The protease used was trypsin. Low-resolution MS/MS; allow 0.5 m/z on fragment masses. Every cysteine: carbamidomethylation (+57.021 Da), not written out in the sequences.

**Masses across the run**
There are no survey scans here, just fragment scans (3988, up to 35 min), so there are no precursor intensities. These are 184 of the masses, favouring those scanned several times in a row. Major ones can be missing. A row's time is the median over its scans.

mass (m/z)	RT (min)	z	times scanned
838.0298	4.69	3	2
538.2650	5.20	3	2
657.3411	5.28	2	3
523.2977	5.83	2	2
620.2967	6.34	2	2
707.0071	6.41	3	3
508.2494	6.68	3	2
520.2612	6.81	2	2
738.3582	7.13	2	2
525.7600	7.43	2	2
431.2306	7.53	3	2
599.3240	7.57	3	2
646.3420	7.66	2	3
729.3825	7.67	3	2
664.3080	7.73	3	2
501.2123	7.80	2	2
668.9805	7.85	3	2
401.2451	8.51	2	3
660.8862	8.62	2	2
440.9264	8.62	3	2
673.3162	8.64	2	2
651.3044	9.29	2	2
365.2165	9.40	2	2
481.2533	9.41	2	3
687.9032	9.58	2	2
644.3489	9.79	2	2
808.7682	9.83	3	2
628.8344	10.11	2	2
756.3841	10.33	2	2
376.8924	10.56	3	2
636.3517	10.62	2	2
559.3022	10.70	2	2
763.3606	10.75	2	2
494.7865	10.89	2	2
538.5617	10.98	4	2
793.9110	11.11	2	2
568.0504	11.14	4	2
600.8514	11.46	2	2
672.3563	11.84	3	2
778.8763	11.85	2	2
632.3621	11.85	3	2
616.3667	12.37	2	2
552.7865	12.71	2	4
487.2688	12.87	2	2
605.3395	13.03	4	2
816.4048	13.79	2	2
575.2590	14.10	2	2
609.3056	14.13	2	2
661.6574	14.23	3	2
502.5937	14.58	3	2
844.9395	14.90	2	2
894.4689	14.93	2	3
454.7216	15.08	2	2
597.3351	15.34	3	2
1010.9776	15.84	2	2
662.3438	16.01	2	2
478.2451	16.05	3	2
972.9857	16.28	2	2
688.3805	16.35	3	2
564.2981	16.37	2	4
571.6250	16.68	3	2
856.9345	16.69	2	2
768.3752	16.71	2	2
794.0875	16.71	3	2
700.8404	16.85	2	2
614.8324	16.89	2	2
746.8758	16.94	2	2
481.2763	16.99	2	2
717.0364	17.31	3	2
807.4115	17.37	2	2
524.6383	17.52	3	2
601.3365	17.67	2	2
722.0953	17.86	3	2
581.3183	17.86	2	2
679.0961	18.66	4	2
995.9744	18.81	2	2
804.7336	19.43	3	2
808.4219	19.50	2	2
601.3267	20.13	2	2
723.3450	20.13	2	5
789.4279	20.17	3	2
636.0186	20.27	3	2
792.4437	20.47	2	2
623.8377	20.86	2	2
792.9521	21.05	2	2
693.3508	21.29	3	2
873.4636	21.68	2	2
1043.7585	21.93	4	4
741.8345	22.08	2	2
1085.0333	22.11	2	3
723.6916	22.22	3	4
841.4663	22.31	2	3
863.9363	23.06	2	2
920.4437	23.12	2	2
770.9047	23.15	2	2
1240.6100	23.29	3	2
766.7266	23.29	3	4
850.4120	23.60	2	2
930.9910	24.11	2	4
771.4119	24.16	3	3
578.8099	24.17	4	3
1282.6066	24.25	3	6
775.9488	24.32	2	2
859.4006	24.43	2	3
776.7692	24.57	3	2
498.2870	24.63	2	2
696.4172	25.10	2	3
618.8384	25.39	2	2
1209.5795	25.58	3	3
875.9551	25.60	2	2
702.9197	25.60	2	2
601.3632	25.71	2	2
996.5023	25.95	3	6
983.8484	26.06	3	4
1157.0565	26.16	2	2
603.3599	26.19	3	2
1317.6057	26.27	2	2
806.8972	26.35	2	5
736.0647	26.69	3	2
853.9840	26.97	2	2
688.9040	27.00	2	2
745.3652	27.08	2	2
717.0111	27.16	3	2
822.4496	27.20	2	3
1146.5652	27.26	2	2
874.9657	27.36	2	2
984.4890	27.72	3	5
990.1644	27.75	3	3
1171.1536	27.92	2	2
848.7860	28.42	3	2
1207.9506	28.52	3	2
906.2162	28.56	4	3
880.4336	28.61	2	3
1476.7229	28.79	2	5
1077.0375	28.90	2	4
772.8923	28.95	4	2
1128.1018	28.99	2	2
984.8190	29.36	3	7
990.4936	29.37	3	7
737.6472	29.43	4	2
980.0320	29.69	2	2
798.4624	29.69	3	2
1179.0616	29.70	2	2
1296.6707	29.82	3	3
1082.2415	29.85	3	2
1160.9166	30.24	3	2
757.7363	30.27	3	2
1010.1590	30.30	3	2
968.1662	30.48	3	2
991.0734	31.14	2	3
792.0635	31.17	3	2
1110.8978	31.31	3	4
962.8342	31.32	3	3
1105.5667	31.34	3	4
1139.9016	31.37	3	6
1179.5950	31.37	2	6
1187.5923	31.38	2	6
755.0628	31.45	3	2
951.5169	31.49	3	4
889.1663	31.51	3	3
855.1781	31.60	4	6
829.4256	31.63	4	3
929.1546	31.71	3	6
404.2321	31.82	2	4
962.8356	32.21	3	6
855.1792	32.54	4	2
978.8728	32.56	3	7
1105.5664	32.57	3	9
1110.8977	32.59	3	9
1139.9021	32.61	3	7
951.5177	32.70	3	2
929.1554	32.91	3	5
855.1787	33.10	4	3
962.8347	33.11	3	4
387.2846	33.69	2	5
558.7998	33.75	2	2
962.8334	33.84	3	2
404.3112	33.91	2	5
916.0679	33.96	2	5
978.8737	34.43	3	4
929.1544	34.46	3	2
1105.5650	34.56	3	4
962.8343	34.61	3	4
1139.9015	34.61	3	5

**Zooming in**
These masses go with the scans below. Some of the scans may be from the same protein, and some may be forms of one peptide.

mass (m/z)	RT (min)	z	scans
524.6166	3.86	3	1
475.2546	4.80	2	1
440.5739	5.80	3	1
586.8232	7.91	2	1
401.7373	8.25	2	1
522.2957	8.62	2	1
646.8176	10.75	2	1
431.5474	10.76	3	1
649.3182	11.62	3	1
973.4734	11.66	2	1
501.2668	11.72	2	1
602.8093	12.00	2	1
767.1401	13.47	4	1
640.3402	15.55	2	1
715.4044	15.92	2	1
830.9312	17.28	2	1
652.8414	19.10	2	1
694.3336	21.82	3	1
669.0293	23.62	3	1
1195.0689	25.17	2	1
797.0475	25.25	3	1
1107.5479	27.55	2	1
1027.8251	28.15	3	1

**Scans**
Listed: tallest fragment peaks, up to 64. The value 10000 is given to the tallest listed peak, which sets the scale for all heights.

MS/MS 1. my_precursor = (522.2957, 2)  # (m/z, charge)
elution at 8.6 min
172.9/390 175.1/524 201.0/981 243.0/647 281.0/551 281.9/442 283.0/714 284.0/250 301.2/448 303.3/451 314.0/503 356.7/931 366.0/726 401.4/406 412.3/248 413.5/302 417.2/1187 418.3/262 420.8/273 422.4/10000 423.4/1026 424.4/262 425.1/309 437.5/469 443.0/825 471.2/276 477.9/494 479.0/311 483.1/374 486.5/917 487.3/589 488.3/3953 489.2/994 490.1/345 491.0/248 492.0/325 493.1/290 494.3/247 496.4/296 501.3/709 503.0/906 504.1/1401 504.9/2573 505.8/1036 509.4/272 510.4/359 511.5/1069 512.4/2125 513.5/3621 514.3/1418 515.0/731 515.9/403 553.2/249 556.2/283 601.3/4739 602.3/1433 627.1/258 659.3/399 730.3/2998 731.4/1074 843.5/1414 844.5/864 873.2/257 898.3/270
Candidate sequences:
  AELELANKR: 99%
Protein: ATP synthase subunit b (atpF, A0A1C0XHN7, Ralstonia pickettii)
Assignments:
y1: 175.1
y3: 417.2
y4: 488.3
y5: 601.3
y6: 730.3
y7: 843.5
y7(2+): 422.4
b2: 201.0
b4: 443.0
b5: 556.2
y4-NH3: 471.2
y6-H2O(2+): 356.7
b4-H2O: 425.1
precursor-H2O(2+): 513.5
y3 13C: 418.3
y4 13C: 489.2
y5 13C: 602.3
y6 13C: 731.4
y7 13C: 844.5

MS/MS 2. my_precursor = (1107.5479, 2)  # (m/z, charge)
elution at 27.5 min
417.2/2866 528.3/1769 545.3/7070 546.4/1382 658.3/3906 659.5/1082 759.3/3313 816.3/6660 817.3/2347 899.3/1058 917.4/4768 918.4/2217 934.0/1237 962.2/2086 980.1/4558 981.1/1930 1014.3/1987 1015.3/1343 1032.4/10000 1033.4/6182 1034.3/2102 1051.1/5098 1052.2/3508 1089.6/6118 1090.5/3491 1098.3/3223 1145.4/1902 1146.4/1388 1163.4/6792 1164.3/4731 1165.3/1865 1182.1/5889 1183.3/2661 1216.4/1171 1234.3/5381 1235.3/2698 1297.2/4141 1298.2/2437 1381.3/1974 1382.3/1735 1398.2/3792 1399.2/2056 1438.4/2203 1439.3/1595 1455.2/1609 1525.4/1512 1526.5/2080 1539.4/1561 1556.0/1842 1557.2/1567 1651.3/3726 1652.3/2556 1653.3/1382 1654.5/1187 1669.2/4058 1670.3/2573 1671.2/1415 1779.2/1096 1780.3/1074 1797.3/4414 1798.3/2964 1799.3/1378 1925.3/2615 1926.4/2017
Candidate sequences:
  SLFVLESGFAMDTGTLQQGGR: 99%
Protein: Porin (DEE74_21220, A0A2P4REU3, Ralstonia pickettii)
Assignments:
y4: 417.2
y5: 545.3
y6: 658.3
y7: 759.3
y8: 816.3
y9: 917.4
y10: 1032.4
y11: 1163.4
y12: 1234.3
y13: 1381.3
y14: 1438.4
y15: 1525.4
y18(2+): 934.0
b9: 980.1
y5-NH3: 528.3
y9-H2O: 899.3
y10-H2O: 1014.3
y11-H2O: 1145.4
y12-H2O: 1216.4
b9-H2O: 962.2
precursor-H2O(2+): 1098.3
y5 13C: 546.4
y6 13C: 659.5
y8 13C: 817.3
y9 13C: 918.4
b9 13C: 981.1
y10-H2O 13C: 1015.3
y10 13C: 1033.4
y11-H2O 13C: 1146.4
y11 13C: 1164.3
y12 13C: 1235.3
y13 13C: 1382.3
y14 13C: 1439.3

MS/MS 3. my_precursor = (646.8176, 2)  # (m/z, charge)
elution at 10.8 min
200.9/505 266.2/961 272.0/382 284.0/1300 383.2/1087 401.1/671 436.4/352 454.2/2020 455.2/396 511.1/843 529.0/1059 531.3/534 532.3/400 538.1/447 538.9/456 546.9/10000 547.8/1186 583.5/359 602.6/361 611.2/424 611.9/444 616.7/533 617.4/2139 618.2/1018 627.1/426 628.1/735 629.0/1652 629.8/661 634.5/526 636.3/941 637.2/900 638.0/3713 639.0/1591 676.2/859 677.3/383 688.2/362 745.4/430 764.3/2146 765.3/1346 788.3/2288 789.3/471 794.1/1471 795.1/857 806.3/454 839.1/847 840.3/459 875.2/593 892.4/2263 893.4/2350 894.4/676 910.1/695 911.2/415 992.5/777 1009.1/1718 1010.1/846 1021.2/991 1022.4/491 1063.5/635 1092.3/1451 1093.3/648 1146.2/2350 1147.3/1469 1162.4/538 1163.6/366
Candidate sequences:
  AEAEQFYAVHK: 99%
Protein: Nucleoside diphosphate kinase (ndk, B2U9U5, Ralstonia pickettii)
Assignments:
y2: 284.0
y3: 383.2
y4: 454.2
y5: 617.4
y6: 764.3
y7: 892.4
y8: 1021.2
y9: 1092.3
y9(2+): 546.9
y10(2+): 611.2
b2: 200.9
b3: 272.0
b4: 401.1
b5: 529.0
b6: 676.2
b7: 839.1
b8: 910.1
b9: 1009.1
b10: 1146.2
y2-H2O: 266.2
b8-NH3: 893.4
b5-H2O or y8(2+): 511.1
precursor-H2O(2+): 638.0
y4 13C: 455.2
y5 13C: 618.2
b6 13C: 677.3
y6 13C: 765.3
b7 13C: 840.3
b8-NH3 13C: 894.4
b8 13C: 911.2
b9 13C: 1010.1
y8 13C: 1022.4
y9 13C: 1093.3
b10 13C: 1147.3

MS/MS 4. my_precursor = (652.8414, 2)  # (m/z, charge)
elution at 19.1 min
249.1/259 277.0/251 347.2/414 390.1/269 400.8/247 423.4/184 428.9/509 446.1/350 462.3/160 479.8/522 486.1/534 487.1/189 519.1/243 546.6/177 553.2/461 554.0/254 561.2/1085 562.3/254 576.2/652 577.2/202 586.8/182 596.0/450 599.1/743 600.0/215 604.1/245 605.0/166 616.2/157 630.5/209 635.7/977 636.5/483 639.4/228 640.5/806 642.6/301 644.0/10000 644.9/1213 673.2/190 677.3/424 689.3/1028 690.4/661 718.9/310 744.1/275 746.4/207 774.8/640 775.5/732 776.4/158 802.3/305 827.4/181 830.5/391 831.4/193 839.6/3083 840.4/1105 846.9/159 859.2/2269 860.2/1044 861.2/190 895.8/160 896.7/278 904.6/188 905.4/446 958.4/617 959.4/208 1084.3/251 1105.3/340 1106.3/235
Candidate sequences:
  QAFVGLQGNWGK: 99%
Protein: Porin (DEE74_21220, A0A2P4REU3, Ralstonia pickettii)
Assignments:
y3: 390.1
y5: 561.2
y6: 689.3
y7: 802.3
y8: 859.2
y9: 958.4
y9(2+): 479.8
b3: 347.2
b4: 446.1
b10-NH3: 1084.3
precursor-H2O(2+): 644.0
y5 13C: 562.3
y8 13C: 860.2
y9 13C: 959.4

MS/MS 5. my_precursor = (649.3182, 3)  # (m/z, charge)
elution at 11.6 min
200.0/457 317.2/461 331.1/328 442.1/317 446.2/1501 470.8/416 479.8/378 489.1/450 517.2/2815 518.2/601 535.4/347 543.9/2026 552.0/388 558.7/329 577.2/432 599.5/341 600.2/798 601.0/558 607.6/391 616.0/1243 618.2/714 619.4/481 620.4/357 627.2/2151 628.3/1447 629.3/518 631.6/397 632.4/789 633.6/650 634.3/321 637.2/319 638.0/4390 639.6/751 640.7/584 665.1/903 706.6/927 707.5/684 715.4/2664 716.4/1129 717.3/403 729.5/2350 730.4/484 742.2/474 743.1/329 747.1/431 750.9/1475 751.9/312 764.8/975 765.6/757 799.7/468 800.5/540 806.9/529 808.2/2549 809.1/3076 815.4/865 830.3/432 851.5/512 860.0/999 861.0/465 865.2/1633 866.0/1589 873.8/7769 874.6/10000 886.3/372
Candidate sequences:
  AQMSAEEIKQNAQAEAAR: 99%
Protein: ATP synthase subunit b (atpF, A0A1C0XHN7, Ralstonia pickettii)
Assignments:
y3: 317.2
y4: 446.2
y5: 517.2
y8: 830.3
y9(2+): 479.8
y10(2+): 543.9
y12(2+): 665.1
y13(2+): 729.5
y14(2+): 764.8
y15(2+): 808.2
y16(2+): 873.8
b2: 200.0
b3: 331.1
b5: 489.1
b6: 618.2
b7: 747.1
b10(2+): 558.7
b11(2+): 616.0
b13(2+): 715.4
b14(2+): 750.9
b15(2+): 815.4
y6-H2O: 627.2
b13-H2O(2+) or b13-NH3(2+): 706.6
y5 13C: 518.2

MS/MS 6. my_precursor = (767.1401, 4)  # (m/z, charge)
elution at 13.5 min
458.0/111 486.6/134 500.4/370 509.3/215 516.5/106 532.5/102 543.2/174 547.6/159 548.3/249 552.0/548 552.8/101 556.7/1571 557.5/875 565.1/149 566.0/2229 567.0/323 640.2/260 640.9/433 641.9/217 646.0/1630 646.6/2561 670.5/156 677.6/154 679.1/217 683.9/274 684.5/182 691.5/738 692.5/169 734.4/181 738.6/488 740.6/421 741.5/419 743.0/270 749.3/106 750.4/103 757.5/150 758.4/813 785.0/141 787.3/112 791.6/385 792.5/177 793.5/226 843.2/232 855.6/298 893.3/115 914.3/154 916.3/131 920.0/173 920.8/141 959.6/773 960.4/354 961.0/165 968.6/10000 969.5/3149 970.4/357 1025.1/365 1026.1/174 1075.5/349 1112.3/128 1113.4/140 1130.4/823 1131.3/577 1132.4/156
Candidate sequences:
  ASKRISVTSSLSSIYSDQLEEHTPHHR: 90%
Protein: Uncharacterized protein (LEL_00568, A0A168JYH5, Akanthomyces lecanii)
Assignments:
y16(2+): 968.6
y16(3+): 646.0
y17(2+): 1025.1
b10(2+): 509.3
b11: 1130.4
b11(2+): 566.0
b11 13C: 1131.3

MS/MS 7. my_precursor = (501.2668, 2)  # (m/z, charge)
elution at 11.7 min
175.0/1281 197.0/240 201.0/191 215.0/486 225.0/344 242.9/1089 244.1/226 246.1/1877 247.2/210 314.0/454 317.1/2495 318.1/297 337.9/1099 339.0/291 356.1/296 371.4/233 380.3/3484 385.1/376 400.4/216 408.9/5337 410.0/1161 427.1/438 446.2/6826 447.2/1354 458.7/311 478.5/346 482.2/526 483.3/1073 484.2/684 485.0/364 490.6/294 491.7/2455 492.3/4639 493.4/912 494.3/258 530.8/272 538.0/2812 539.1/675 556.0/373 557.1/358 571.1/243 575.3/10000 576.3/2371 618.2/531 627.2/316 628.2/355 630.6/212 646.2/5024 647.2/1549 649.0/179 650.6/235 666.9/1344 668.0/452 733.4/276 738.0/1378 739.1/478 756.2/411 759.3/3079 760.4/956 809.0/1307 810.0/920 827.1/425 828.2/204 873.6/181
Candidate sequences:
  EILAEEAAR: 90%
  EIIAEEAAR: 5%
Protein: Small ribosomal subunit protein uS2 (rpsB, B2UB06, Ralstonia pickettii)
Assignments, assuming the first:
y1: 175.0
y2: 246.1
y3: 317.1
y4: 446.2
y5: 575.3
y6: 646.2
y7: 759.3
y7(2+): 380.3
b3: 356.1
b4: 427.1
y6-H2O: 628.2
b2-H2O: 225.0
a2: 215.0
precursor-H2O(2+): 492.3
y4 13C: 447.2
y5 13C: 576.3
y6 13C: 647.2
y7 13C: 760.4

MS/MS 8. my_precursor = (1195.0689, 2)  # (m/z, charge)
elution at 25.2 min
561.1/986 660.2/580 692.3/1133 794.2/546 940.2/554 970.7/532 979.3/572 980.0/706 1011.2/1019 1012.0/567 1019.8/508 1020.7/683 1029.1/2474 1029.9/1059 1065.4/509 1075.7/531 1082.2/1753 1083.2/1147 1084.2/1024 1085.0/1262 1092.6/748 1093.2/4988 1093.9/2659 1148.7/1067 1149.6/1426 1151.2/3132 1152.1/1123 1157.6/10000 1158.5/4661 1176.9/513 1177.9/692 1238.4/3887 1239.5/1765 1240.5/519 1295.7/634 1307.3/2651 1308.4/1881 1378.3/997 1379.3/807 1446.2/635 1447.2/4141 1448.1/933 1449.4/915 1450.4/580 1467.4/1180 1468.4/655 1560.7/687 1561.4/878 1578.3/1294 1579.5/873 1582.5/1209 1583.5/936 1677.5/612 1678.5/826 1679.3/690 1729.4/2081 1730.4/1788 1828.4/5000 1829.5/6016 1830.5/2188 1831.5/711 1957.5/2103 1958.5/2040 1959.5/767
Candidate sequences:
  ANAVQEVVEAARGGDDFVEVQEG: 99%
Protein: Small ribosomal subunit protein uS2 (rpsB, B2UB06, Ralstonia pickettii)
Assignments:
y5: 561.1
y6: 660.2
y11: 1151.2
y12: 1307.3
y13: 1378.3
y15: 1578.3
y16: 1677.5
b9: 940.2
b10: 1011.2
b11: 1082.2
b12: 1238.4
b15: 1467.4
b16: 1582.5
b17: 1729.4
b18: 1828.4
b19: 1957.5
b19(2+): 979.3
b22(2+): 1157.6
y15-NH3: 1561.4
b8-NH3: 794.2
b11-NH3: 1065.4
b21(2+) or y21-H2O(2+): 1093.2
y14 or b15-H2O: 1449.4
b10 13C: 1012.0
b11 13C: 1083.2
y11 13C: 1152.1
b12 13C: 1239.5
y12 13C: 1308.4
y13 13C: 1379.3
b15 13C: 1468.4
y15 13C: 1579.5
b16 13C: 1583.5
b17 13C: 1730.4
b18 13C: 1829.5
b19 13C: 1958.5

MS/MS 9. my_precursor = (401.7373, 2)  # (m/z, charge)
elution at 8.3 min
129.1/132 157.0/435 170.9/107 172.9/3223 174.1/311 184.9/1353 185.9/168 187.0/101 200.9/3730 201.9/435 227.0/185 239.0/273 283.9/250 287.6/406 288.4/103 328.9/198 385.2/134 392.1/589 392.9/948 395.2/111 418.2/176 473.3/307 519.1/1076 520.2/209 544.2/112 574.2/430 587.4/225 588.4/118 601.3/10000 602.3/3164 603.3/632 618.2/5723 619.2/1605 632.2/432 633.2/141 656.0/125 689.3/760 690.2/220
Candidate sequences:
  IAVTEAAK: 98%
Protein: Small ribosomal subunit protein uS2 (rpsB, B2UB06, Ralstonia pickettii)
Assignments:
y5: 519.1
y6: 618.2
y7: 689.3
b2: 184.9
b4: 385.2
a2: 157.0
precursor-H2O(2+): 392.9
y5 13C: 520.2
y6 13C: 619.2
y7 13C: 690.2

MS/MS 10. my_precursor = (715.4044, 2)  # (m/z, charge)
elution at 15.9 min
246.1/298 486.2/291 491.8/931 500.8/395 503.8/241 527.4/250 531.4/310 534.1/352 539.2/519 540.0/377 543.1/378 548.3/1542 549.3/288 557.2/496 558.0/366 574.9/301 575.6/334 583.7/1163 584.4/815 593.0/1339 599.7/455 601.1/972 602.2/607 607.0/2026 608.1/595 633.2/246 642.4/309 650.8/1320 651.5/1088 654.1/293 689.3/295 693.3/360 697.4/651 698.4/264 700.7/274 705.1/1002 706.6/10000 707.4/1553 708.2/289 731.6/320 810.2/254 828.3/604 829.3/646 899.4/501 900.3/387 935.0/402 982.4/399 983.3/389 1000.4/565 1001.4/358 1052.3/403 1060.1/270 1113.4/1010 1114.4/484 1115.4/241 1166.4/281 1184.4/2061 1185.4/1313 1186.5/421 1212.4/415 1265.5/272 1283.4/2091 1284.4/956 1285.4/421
Candidate sequences:
  ESLRDQVATLAVK: 99%
Protein: ATP synthase subunit b (atpF, A0A1C0XHN7, Ralstonia pickettii)
Assignments:
y2: 246.1
y8: 829.3
y12(2+): 650.8
b4: 486.2
b5: 601.1
b7: 828.3
b8: 899.4
b9: 1000.4
b10: 1113.4
b11: 1184.4
b11(2+): 593.0
b12: 1283.4
b7-H2O: 810.2
b9-H2O: 982.4
b9-H2O(2+): 491.8
b10-H2O(2+): 548.3
b11-H2O: 1166.4
b12-H2O: 1265.5
precursor-H2O(2+): 706.6
b9 13C: 1001.4
b10 13C: 1114.4
b11 13C: 1185.4
b12 13C: 1284.4

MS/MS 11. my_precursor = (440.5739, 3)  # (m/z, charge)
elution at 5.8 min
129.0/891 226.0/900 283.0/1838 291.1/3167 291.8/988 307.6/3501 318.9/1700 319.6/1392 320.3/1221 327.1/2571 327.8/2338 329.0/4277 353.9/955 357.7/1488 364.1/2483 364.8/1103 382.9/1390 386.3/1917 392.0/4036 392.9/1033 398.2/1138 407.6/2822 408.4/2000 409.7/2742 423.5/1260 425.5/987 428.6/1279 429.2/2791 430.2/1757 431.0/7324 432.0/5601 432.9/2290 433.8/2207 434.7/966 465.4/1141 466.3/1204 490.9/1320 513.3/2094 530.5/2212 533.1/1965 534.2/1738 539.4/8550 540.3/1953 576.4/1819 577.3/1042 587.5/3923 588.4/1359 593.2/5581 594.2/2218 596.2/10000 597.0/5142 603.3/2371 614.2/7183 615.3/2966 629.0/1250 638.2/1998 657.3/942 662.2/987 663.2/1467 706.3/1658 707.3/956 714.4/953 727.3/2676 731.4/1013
Candidate sequences:
  KNPGPVITDNHK: 99%
Protein: NADH-quinone oxidoreductase subunit D (nuoD, B2U7Q8, Ralstonia pickettii)
Assignments:
y3: 398.2
y4: 513.3
y5: 614.2
y5(2+): 307.6
y6: 727.3
y6(2+): 364.1
y9(2+): 490.9
y10(2+): 539.4
y11(2+): 596.2
b6: 593.2
b7: 706.3
b7(2+): 353.9
b11(2+): 587.5
b6 13C: 594.2
y5 13C: 615.3
b7 13C: 707.3

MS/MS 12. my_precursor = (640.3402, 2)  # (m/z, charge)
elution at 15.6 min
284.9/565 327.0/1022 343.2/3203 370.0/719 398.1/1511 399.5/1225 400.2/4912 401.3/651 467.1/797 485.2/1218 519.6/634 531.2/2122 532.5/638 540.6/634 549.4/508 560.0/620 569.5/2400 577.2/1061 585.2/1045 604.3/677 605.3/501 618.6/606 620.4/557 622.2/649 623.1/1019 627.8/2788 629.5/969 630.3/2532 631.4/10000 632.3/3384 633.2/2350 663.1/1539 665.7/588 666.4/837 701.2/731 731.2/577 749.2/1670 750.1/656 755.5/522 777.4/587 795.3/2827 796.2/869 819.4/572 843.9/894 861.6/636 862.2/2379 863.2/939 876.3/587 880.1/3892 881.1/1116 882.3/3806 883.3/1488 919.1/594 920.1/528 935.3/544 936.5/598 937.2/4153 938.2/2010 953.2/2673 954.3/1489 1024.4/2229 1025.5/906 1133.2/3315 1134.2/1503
Candidate sequences:
  AAIAASYTMGPVK: 99%
Protein: Porin (DEE74_21220, A0A2P4REU3, Ralstonia pickettii)
Assignments:
y3: 343.2
y4: 400.2
y5: 531.2
y7: 795.3
y8: 882.3
y9: 953.2
y10: 1024.4
y11(2+): 569.5
b4: 327.0
b5: 398.1
b6: 485.2
b8: 749.2
b9: 880.1
b10: 937.2
b12: 1133.2
y7-H2O: 777.4
y9-H2O: 935.3
b6-H2O: 467.1
b7-H2O: 630.3
b8-H2O: 731.2
b9-H2O: 862.2
a5: 370.0
precursor-H2O(2+): 631.4
y4 13C: 401.3
b8 13C: 750.1
y7 13C: 796.2
b9-H2O 13C: 863.2
b9 13C: 881.1
y8 13C: 883.3
b10 13C: 938.2
y9 13C: 954.3
y10 13C: 1025.5
b12 13C: 1134.2

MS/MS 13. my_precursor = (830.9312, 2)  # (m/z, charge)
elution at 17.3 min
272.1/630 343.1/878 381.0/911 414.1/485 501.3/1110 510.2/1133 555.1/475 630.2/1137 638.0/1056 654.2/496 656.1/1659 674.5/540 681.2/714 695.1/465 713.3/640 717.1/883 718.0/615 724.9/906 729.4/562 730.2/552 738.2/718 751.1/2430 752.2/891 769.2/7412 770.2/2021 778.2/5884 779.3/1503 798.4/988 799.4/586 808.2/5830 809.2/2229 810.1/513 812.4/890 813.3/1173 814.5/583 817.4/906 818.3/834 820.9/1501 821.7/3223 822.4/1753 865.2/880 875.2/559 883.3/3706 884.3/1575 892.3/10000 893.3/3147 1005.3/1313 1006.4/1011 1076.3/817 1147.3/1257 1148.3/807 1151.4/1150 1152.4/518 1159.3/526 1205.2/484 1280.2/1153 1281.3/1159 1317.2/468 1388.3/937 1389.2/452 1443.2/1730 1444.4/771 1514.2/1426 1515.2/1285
Candidate sequences:
  VLTAAEALGGPGNEYAK: 99%
Protein: Porin (DEE74_21220, A0A2P4REU3, Ralstonia pickettii)
Assignments:
y3: 381.0
y4: 510.2
y6: 681.2
y7: 778.2
y9: 892.3
y10: 1005.3
y11: 1076.3
y15(2+): 724.9
b7: 656.1
b8: 769.2
b10: 883.3
b13: 1151.4
y9-NH3: 875.2
b9-H2O: 808.2
b10-H2O: 865.2
precursor-H2O(2+): 821.7
b8 13C: 770.2
y7 13C: 779.3
b9-H2O 13C: 809.2
b10 13C: 884.3
y9 13C: 893.3
y10 13C: 1006.4
b13 13C: 1152.4

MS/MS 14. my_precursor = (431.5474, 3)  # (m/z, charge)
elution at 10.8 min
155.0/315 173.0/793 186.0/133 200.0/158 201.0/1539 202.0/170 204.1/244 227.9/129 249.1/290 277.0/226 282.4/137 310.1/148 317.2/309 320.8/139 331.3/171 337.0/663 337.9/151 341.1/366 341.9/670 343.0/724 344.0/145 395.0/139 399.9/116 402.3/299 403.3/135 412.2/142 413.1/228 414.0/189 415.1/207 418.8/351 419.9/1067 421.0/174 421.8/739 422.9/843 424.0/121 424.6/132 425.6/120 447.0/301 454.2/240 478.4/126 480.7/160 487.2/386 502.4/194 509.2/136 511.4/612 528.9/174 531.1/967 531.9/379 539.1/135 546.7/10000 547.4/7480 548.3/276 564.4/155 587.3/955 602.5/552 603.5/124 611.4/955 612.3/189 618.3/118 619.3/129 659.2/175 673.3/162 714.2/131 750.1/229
The same neutral mass as scan 3, in a different charge state and at about the same time. Recurring here: scan 3's b2, y4, y9(2+) and y10(2+).
Candidate sequences:
  AEAEQFYAVHK: 98%
Protein: Nucleoside diphosphate kinase (ndk, B2U9U5, Ralstonia pickettii)
Assignments:
y4: 454.2
y9(2+): 546.7
y10(2+): 611.4
b2: 201.0

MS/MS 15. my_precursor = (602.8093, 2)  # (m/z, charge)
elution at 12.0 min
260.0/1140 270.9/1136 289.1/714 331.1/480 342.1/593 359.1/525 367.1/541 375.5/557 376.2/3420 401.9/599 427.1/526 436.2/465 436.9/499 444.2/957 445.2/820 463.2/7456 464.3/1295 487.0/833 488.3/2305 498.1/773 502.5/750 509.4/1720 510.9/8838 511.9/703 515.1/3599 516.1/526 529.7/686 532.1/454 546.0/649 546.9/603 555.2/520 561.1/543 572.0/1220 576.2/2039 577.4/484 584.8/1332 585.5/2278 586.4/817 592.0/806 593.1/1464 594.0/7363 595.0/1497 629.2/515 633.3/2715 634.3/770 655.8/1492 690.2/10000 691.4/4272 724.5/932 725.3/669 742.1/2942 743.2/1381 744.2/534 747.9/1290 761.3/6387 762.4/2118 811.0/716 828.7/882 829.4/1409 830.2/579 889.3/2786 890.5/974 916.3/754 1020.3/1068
Candidate sequences:
  LAMQAGGLSSNR: 99%
Protein: Porin (DEE74_21220, A0A2P4REU3, Ralstonia pickettii)
Assignments:
y2: 289.1
y3: 376.2
y4: 463.2
y5: 576.2
y6: 633.3
y7: 690.2
y8: 761.3
y9: 889.3
y10: 1020.3
y10(2+): 510.9
b4: 444.2
b5: 515.1
b6: 572.0
b7: 629.2
b8: 742.1
b9: 829.4
b10: 916.3
y2-H2O: 270.9
y3-NH3: 359.1
b4-NH3: 427.1
b5-NH3: 498.1
b6-NH3: 555.2
precursor-H2O(2+): 594.0
y4 13C: 464.3
b5 13C: 516.1
y5 13C: 577.4
y6 13C: 634.3
y7 13C: 691.4
b8 13C: 743.2
y8 13C: 762.4
b9 13C: 830.2

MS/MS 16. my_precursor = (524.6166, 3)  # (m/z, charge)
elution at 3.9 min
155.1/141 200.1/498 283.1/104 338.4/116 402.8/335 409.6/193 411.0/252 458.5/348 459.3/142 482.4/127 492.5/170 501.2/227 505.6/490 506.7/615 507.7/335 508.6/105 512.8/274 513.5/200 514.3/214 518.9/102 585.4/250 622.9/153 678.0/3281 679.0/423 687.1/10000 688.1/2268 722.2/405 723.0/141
Candidate sequences:
  AKPEAGVDKSADKAGK: 90%
Protein: Uncharacterized protein (GJQ57_06500, A0A2P4RH24, Ralstonia pickettii)
Assignments:
y8(2+): 402.8
y14(2+): 687.1
y14(3+): 458.5
b2: 200.1
b12(2+): 585.4
y14-H2O(2+): 678.0

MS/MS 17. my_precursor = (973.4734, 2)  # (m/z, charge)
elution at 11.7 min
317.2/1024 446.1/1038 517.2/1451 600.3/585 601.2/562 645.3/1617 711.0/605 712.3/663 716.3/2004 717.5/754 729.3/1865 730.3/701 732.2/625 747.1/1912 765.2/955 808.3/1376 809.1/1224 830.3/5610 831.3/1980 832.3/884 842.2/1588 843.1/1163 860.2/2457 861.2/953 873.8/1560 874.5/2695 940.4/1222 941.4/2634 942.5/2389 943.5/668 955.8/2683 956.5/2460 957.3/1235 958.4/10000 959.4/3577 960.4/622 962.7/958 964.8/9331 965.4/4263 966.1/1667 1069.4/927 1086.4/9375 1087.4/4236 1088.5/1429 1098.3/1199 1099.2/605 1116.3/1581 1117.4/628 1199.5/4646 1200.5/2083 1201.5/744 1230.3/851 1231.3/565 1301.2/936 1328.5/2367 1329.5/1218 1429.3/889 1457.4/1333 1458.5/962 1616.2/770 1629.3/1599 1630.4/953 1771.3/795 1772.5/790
The same neutral mass as scan 5, at another charge and at about the same time. The peaks in common include scan 5's b7, y3, y4, y5, y8, y14(2+), y15(2+) and y16(2+).
Candidate sequences:
  AQMSAEEIKQNAQAEAAR: 95%
Protein: ATP synthase subunit b (atpF, A0A1C0XHN7, Ralstonia pickettii)
Assignments:
y3: 317.2
y4: 446.1
y5: 517.2
y6: 645.3
y7: 716.3
y8: 830.3
y9: 958.4
y10: 1086.4
y11: 1199.5
y12: 1328.5
y13: 1457.4
y14(2+): 765.2
y15(2+): 808.3
y16(2+): 873.8
b7: 747.1
b8: 860.2
b10: 1116.3
b11: 1230.3
b12: 1301.2
b13: 1429.3
y10-NH3: 1069.4
b8-H2O: 842.2
b10-H2O: 1098.3
y13(2+) or b7-H2O: 729.3
precursor-H2O(2+): 964.8
precursor-NH3(2+): 965.4
y7 13C: 717.5
y8 13C: 831.3
b8 13C: 861.2
y9 13C: 959.4
y10 13C: 1087.4
b10 13C: 1117.4
y11 13C: 1200.5
b11 13C: 1231.3
y12 13C: 1329.5
y13 13C: 1458.5

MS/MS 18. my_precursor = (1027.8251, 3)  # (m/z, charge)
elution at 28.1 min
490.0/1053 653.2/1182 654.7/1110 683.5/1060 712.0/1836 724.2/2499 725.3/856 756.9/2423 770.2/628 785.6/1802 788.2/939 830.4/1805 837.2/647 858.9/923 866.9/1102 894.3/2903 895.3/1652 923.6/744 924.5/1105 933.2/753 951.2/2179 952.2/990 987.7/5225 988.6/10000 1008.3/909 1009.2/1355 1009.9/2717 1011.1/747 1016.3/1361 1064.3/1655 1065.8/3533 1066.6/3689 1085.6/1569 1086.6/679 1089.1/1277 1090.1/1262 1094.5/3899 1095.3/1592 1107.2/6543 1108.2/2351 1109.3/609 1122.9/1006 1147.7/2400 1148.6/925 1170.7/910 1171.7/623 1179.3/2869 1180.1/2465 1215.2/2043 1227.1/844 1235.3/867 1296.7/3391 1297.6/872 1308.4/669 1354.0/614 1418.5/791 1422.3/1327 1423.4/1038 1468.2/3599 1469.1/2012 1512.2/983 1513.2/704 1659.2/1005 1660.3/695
Candidate sequences:
  AGSQTANSAYGVGANYFGGPFGLGIAYDEVK: 99%
Protein: Porin (DEE74_21220, A0A2P4REU3, Ralstonia pickettii)
Assignments:
y4: 490.0
y5: 653.2
y6: 724.2
y7: 837.2
y8: 894.3
y10: 1064.3
y12: 1308.4
y12(2+): 654.7
y13(2+): 683.5
y14: 1422.3
y14(2+): 712.0
y15(2+): 785.6
y16(2+): 866.9
y17(2+): 923.6
y19(2+): 987.7
y21(2+): 1065.8
y22(2+): 1147.7
b9: 788.2
b10: 951.2
b11: 1008.3
b12: 1107.2
b14: 1235.3
b16(2+): 756.9
b17(2+): 830.4
b18(2+): 858.9
b21(2+): 1009.2
b23(2+): 1094.5
b24(2+): 1122.9
b25(2+): 1179.3
b26(2+): 1215.2
b27(2+): 1296.7
b28(2+): 1354.0
b29(2+): 1418.5
b30(2+): 1468.2
b9-H2O: 770.2
b10-H2O: 933.2
b23-H2O(2+): 1085.6
y6 13C: 725.3
y8 13C: 895.3
b10 13C: 952.2
b12 13C: 1108.2
y14 13C: 1423.4

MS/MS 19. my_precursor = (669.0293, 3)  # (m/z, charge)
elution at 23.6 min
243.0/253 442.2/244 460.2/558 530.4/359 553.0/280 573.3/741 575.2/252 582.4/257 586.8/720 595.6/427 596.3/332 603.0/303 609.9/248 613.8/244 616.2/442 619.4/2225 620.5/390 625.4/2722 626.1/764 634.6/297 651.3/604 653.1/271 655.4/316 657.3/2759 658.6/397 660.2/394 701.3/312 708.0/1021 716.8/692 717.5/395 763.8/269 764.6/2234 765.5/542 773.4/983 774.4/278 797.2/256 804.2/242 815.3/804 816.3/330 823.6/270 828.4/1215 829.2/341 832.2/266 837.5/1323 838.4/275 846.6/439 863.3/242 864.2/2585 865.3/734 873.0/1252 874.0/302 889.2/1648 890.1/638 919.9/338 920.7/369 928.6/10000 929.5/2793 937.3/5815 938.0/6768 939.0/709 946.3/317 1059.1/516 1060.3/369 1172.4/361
Candidate sequences:
  EVNAQVHADLLNQLKAEL: 99%
Protein: ATP synthase subunit b (atpF, A0A1C0XHN7, Ralstonia pickettii)
Assignments:
y4: 460.2
y5: 573.3
y6: 701.3
y7: 815.3
y8: 928.6
y16(2+): 889.2
b13(2+): 716.8
b14(2+): 773.4
b15(2+): 837.5
b16(2+): 873.0
b17(2+): 937.3
b17(3+): 625.4
y4-H2O: 442.2
b13-H2O(2+): 708.0
b14-H2O(2+): 764.6
b15-H2O(2+): 828.4
b16-H2O(2+): 864.2
b17-H2O(3+): 619.4
y7 13C: 816.3
y8 13C: 929.5

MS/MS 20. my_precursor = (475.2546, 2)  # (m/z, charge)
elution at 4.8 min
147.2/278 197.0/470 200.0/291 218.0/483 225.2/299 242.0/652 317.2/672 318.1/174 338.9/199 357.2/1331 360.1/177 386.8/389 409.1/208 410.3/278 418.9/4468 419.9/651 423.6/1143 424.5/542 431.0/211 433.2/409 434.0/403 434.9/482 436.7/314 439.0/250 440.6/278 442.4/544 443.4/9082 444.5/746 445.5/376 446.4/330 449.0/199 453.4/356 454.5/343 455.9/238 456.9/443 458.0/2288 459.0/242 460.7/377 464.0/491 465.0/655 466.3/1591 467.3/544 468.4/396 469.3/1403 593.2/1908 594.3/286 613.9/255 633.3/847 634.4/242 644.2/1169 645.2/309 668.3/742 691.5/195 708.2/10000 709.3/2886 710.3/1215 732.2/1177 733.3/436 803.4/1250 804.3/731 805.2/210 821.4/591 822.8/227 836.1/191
Candidate sequences:
  LKDM[+15.9949]EVAK: 99%
Protein: Small ribosomal subunit protein uS2 (rpsB, B2UB06, Ralstonia pickettii)
Assignments:
y2: 218.0
y3: 317.2
y5: 593.2
y6: 708.2
y7(2+): 418.9
b3: 357.2
b5: 633.3
b6: 732.2
b7: 803.4
b2-NH3: 225.2
precursor-H2O(2+): 466.3
y5 13C: 594.3
b5 13C: 634.4
y6 13C: 709.3
b6 13C: 733.3
b7 13C: 804.3

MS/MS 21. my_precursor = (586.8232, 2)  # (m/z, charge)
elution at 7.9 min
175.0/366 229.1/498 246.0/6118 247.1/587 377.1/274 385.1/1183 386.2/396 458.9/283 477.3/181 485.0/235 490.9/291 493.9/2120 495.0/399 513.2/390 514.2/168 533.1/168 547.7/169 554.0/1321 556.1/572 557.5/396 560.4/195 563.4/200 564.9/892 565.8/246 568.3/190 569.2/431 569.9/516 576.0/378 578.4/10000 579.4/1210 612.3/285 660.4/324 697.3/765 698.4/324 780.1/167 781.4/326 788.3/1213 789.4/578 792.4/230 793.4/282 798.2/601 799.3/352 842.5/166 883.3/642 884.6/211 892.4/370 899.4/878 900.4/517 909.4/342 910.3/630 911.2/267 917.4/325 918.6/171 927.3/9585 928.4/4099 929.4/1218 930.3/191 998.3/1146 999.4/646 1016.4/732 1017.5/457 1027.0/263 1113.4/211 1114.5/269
Candidate sequences:
  RVEQALTEAR: 99%
Protein: ATP synthase subunit b (atpF, A0A1C0XHN7, Ralstonia pickettii)
Assignments:
y1: 175.0
y2: 246.0
y7: 788.3
y8: 917.4
y9: 1016.4
b3: 385.1
b4: 513.2
b6: 697.3
b7: 798.2
b8: 927.3
b9: 998.3
y2-NH3: 229.1
b8-H2O: 909.4
b8-NH3: 910.3
y8-H2O or a8: 899.4
b3 13C: 386.2
b4 13C: 514.2
b6 13C: 698.4
y7 13C: 789.4
b7 13C: 799.3
b8-NH3 13C: 911.2
y8 13C: 918.6
b8 13C: 928.4
y9 13C: 1017.5

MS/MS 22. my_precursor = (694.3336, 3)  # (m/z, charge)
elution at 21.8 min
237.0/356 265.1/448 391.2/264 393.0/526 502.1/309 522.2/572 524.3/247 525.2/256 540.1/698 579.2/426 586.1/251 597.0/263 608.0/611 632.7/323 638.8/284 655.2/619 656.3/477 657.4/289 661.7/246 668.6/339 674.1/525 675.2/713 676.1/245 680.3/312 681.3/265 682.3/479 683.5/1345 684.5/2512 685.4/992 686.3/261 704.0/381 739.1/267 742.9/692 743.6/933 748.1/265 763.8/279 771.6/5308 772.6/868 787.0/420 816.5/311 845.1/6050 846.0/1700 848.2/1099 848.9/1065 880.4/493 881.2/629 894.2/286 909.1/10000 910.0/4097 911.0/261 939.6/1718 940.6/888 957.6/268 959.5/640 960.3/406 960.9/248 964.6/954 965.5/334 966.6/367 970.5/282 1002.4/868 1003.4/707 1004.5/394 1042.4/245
Candidate sequences:
  YTGAFGPVTVEGHWAFGER: 99%
Protein: Porin (DEE74_21220, A0A2P4REU3, Ralstonia pickettii)
Assignments:
y14(2+): 771.6
y15(2+): 845.1
y17(2+): 909.1
b2: 265.1
b4: 393.0
b5: 540.1
b5-H2O: 522.2

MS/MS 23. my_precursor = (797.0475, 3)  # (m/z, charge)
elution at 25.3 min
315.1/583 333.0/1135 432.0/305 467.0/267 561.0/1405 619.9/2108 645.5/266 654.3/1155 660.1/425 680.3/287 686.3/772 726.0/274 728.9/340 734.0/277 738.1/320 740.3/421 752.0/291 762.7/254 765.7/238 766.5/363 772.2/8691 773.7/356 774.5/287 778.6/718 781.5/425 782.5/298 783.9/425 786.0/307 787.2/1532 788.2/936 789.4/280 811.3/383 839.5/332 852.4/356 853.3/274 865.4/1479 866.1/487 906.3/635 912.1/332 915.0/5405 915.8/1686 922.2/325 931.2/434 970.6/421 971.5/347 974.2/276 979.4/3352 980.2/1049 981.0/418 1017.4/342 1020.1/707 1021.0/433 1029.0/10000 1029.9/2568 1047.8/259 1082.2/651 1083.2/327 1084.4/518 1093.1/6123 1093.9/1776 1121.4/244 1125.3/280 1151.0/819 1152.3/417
Same neutral mass as scan 8, in a different charge state and at about the same time. Shared peaks include that scan's b11, b19(2+), y5 and y6.
Candidate sequences:
  ANAVQEVVEAARGGDDFVEVQEG: 99%
Protein: Small ribosomal subunit protein uS2 (rpsB, B2UB06, Ralstonia pickettii)
Assignments:
y3: 333.0
y4: 432.0
y5: 561.0
y6: 660.1
y12(2+): 654.3
y19(2+): 1017.4
b8: 811.3
b11: 1082.2
b12(2+): 619.9
b17(2+): 865.4
b18(2+): 915.0
b19(2+): 979.4
b20(2+): 1029.0
b21(2+): 1093.1
b5-NH3: 467.0
y11 or y22-NH3(2+): 1151.0
b11 13C: 1083.2

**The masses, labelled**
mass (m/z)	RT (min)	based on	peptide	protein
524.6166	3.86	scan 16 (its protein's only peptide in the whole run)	AKPEAGVDKSADKAGK	Uncharacterized protein (A0A2P4RH24) (rests on one peptide)
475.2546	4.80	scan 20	LKDM[+15.9949]EVAK	rpsB
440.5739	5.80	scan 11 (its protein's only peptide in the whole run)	KNPGPVITDNHK	nuoD (rests on one peptide)
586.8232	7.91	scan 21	RVEQALTEAR	atpF
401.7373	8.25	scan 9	IAVTEAAK	rpsB
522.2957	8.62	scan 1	AELELANKR	atpF
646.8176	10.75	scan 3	AEAEQFYAVHK	ndk
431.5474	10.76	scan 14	AEAEQFYAVHK	ndk
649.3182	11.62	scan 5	AQMSAEEIKQNAQAEAAR	atpF
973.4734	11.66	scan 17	AQMSAEEIKQNAQAEAAR	atpF
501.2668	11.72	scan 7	EILAEEAAR	rpsB
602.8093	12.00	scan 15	LAMQAGGLSSNR	Porin (A0A2P4REU3)
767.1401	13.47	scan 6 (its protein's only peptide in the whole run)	ASKRISVTSSLSSIYSDQLEEHTPHHR	Uncharacterized protein (A0A168JYH5) (rests on one peptide)
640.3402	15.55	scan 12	AAIAASYTMGPVK	Porin (A0A2P4REU3)
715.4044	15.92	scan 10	ESLRDQVATLAVK	atpF
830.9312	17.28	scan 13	VLTAAEALGGPGNEYAK	Porin (A0A2P4REU3)
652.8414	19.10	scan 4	QAFVGLQGNWGK	Porin (A0A2P4REU3)
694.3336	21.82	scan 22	YTGAFGPVTVEGHWAFGER	Porin (A0A2P4REU3)
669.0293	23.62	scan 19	EVNAQVHADLLNQLKAEL	atpF
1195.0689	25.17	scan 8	ANAVQEVVEAARGGDDFVEVQEG	rpsB
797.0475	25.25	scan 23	ANAVQEVVEAARGGDDFVEVQEG	rpsB
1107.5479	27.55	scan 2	SLFVLESGFAMDTGTLQQGGR	Porin (A0A2P4REU3)
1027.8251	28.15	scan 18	AGSQTANSAYGVGANYFGGPFGLGIAYDEVK	Porin (A0A2P4REU3)

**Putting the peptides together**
- Scans 1, 5, 10, 17, 19 and 21: 5 peptides of ATP synthase subunit b (atpF, A0A1C0XHN7, Ralstonia pickettii). These scans cover residues 52-69, 83-100, 118-130 and 139-156 of its 156 residues.
- Scans 2, 4, 12, 13, 15, 18 and 22: 7 peptides of Porin (DEE74_21220, A0A2P4REU3, Ralstonia pickettii). These scans cover residues 58-69, 84-104, 109-120, 165-231 and 235-247 of its 392 residues.
- Scans 7, 8, 9, 20 and 23: 4 peptides of Small ribosomal subunit protein uS2 (rpsB, B2UB06, Ralstonia pickettii). These scans cover residues 77-85, 113-120, 170-177 and 225-247 of its 247 residues.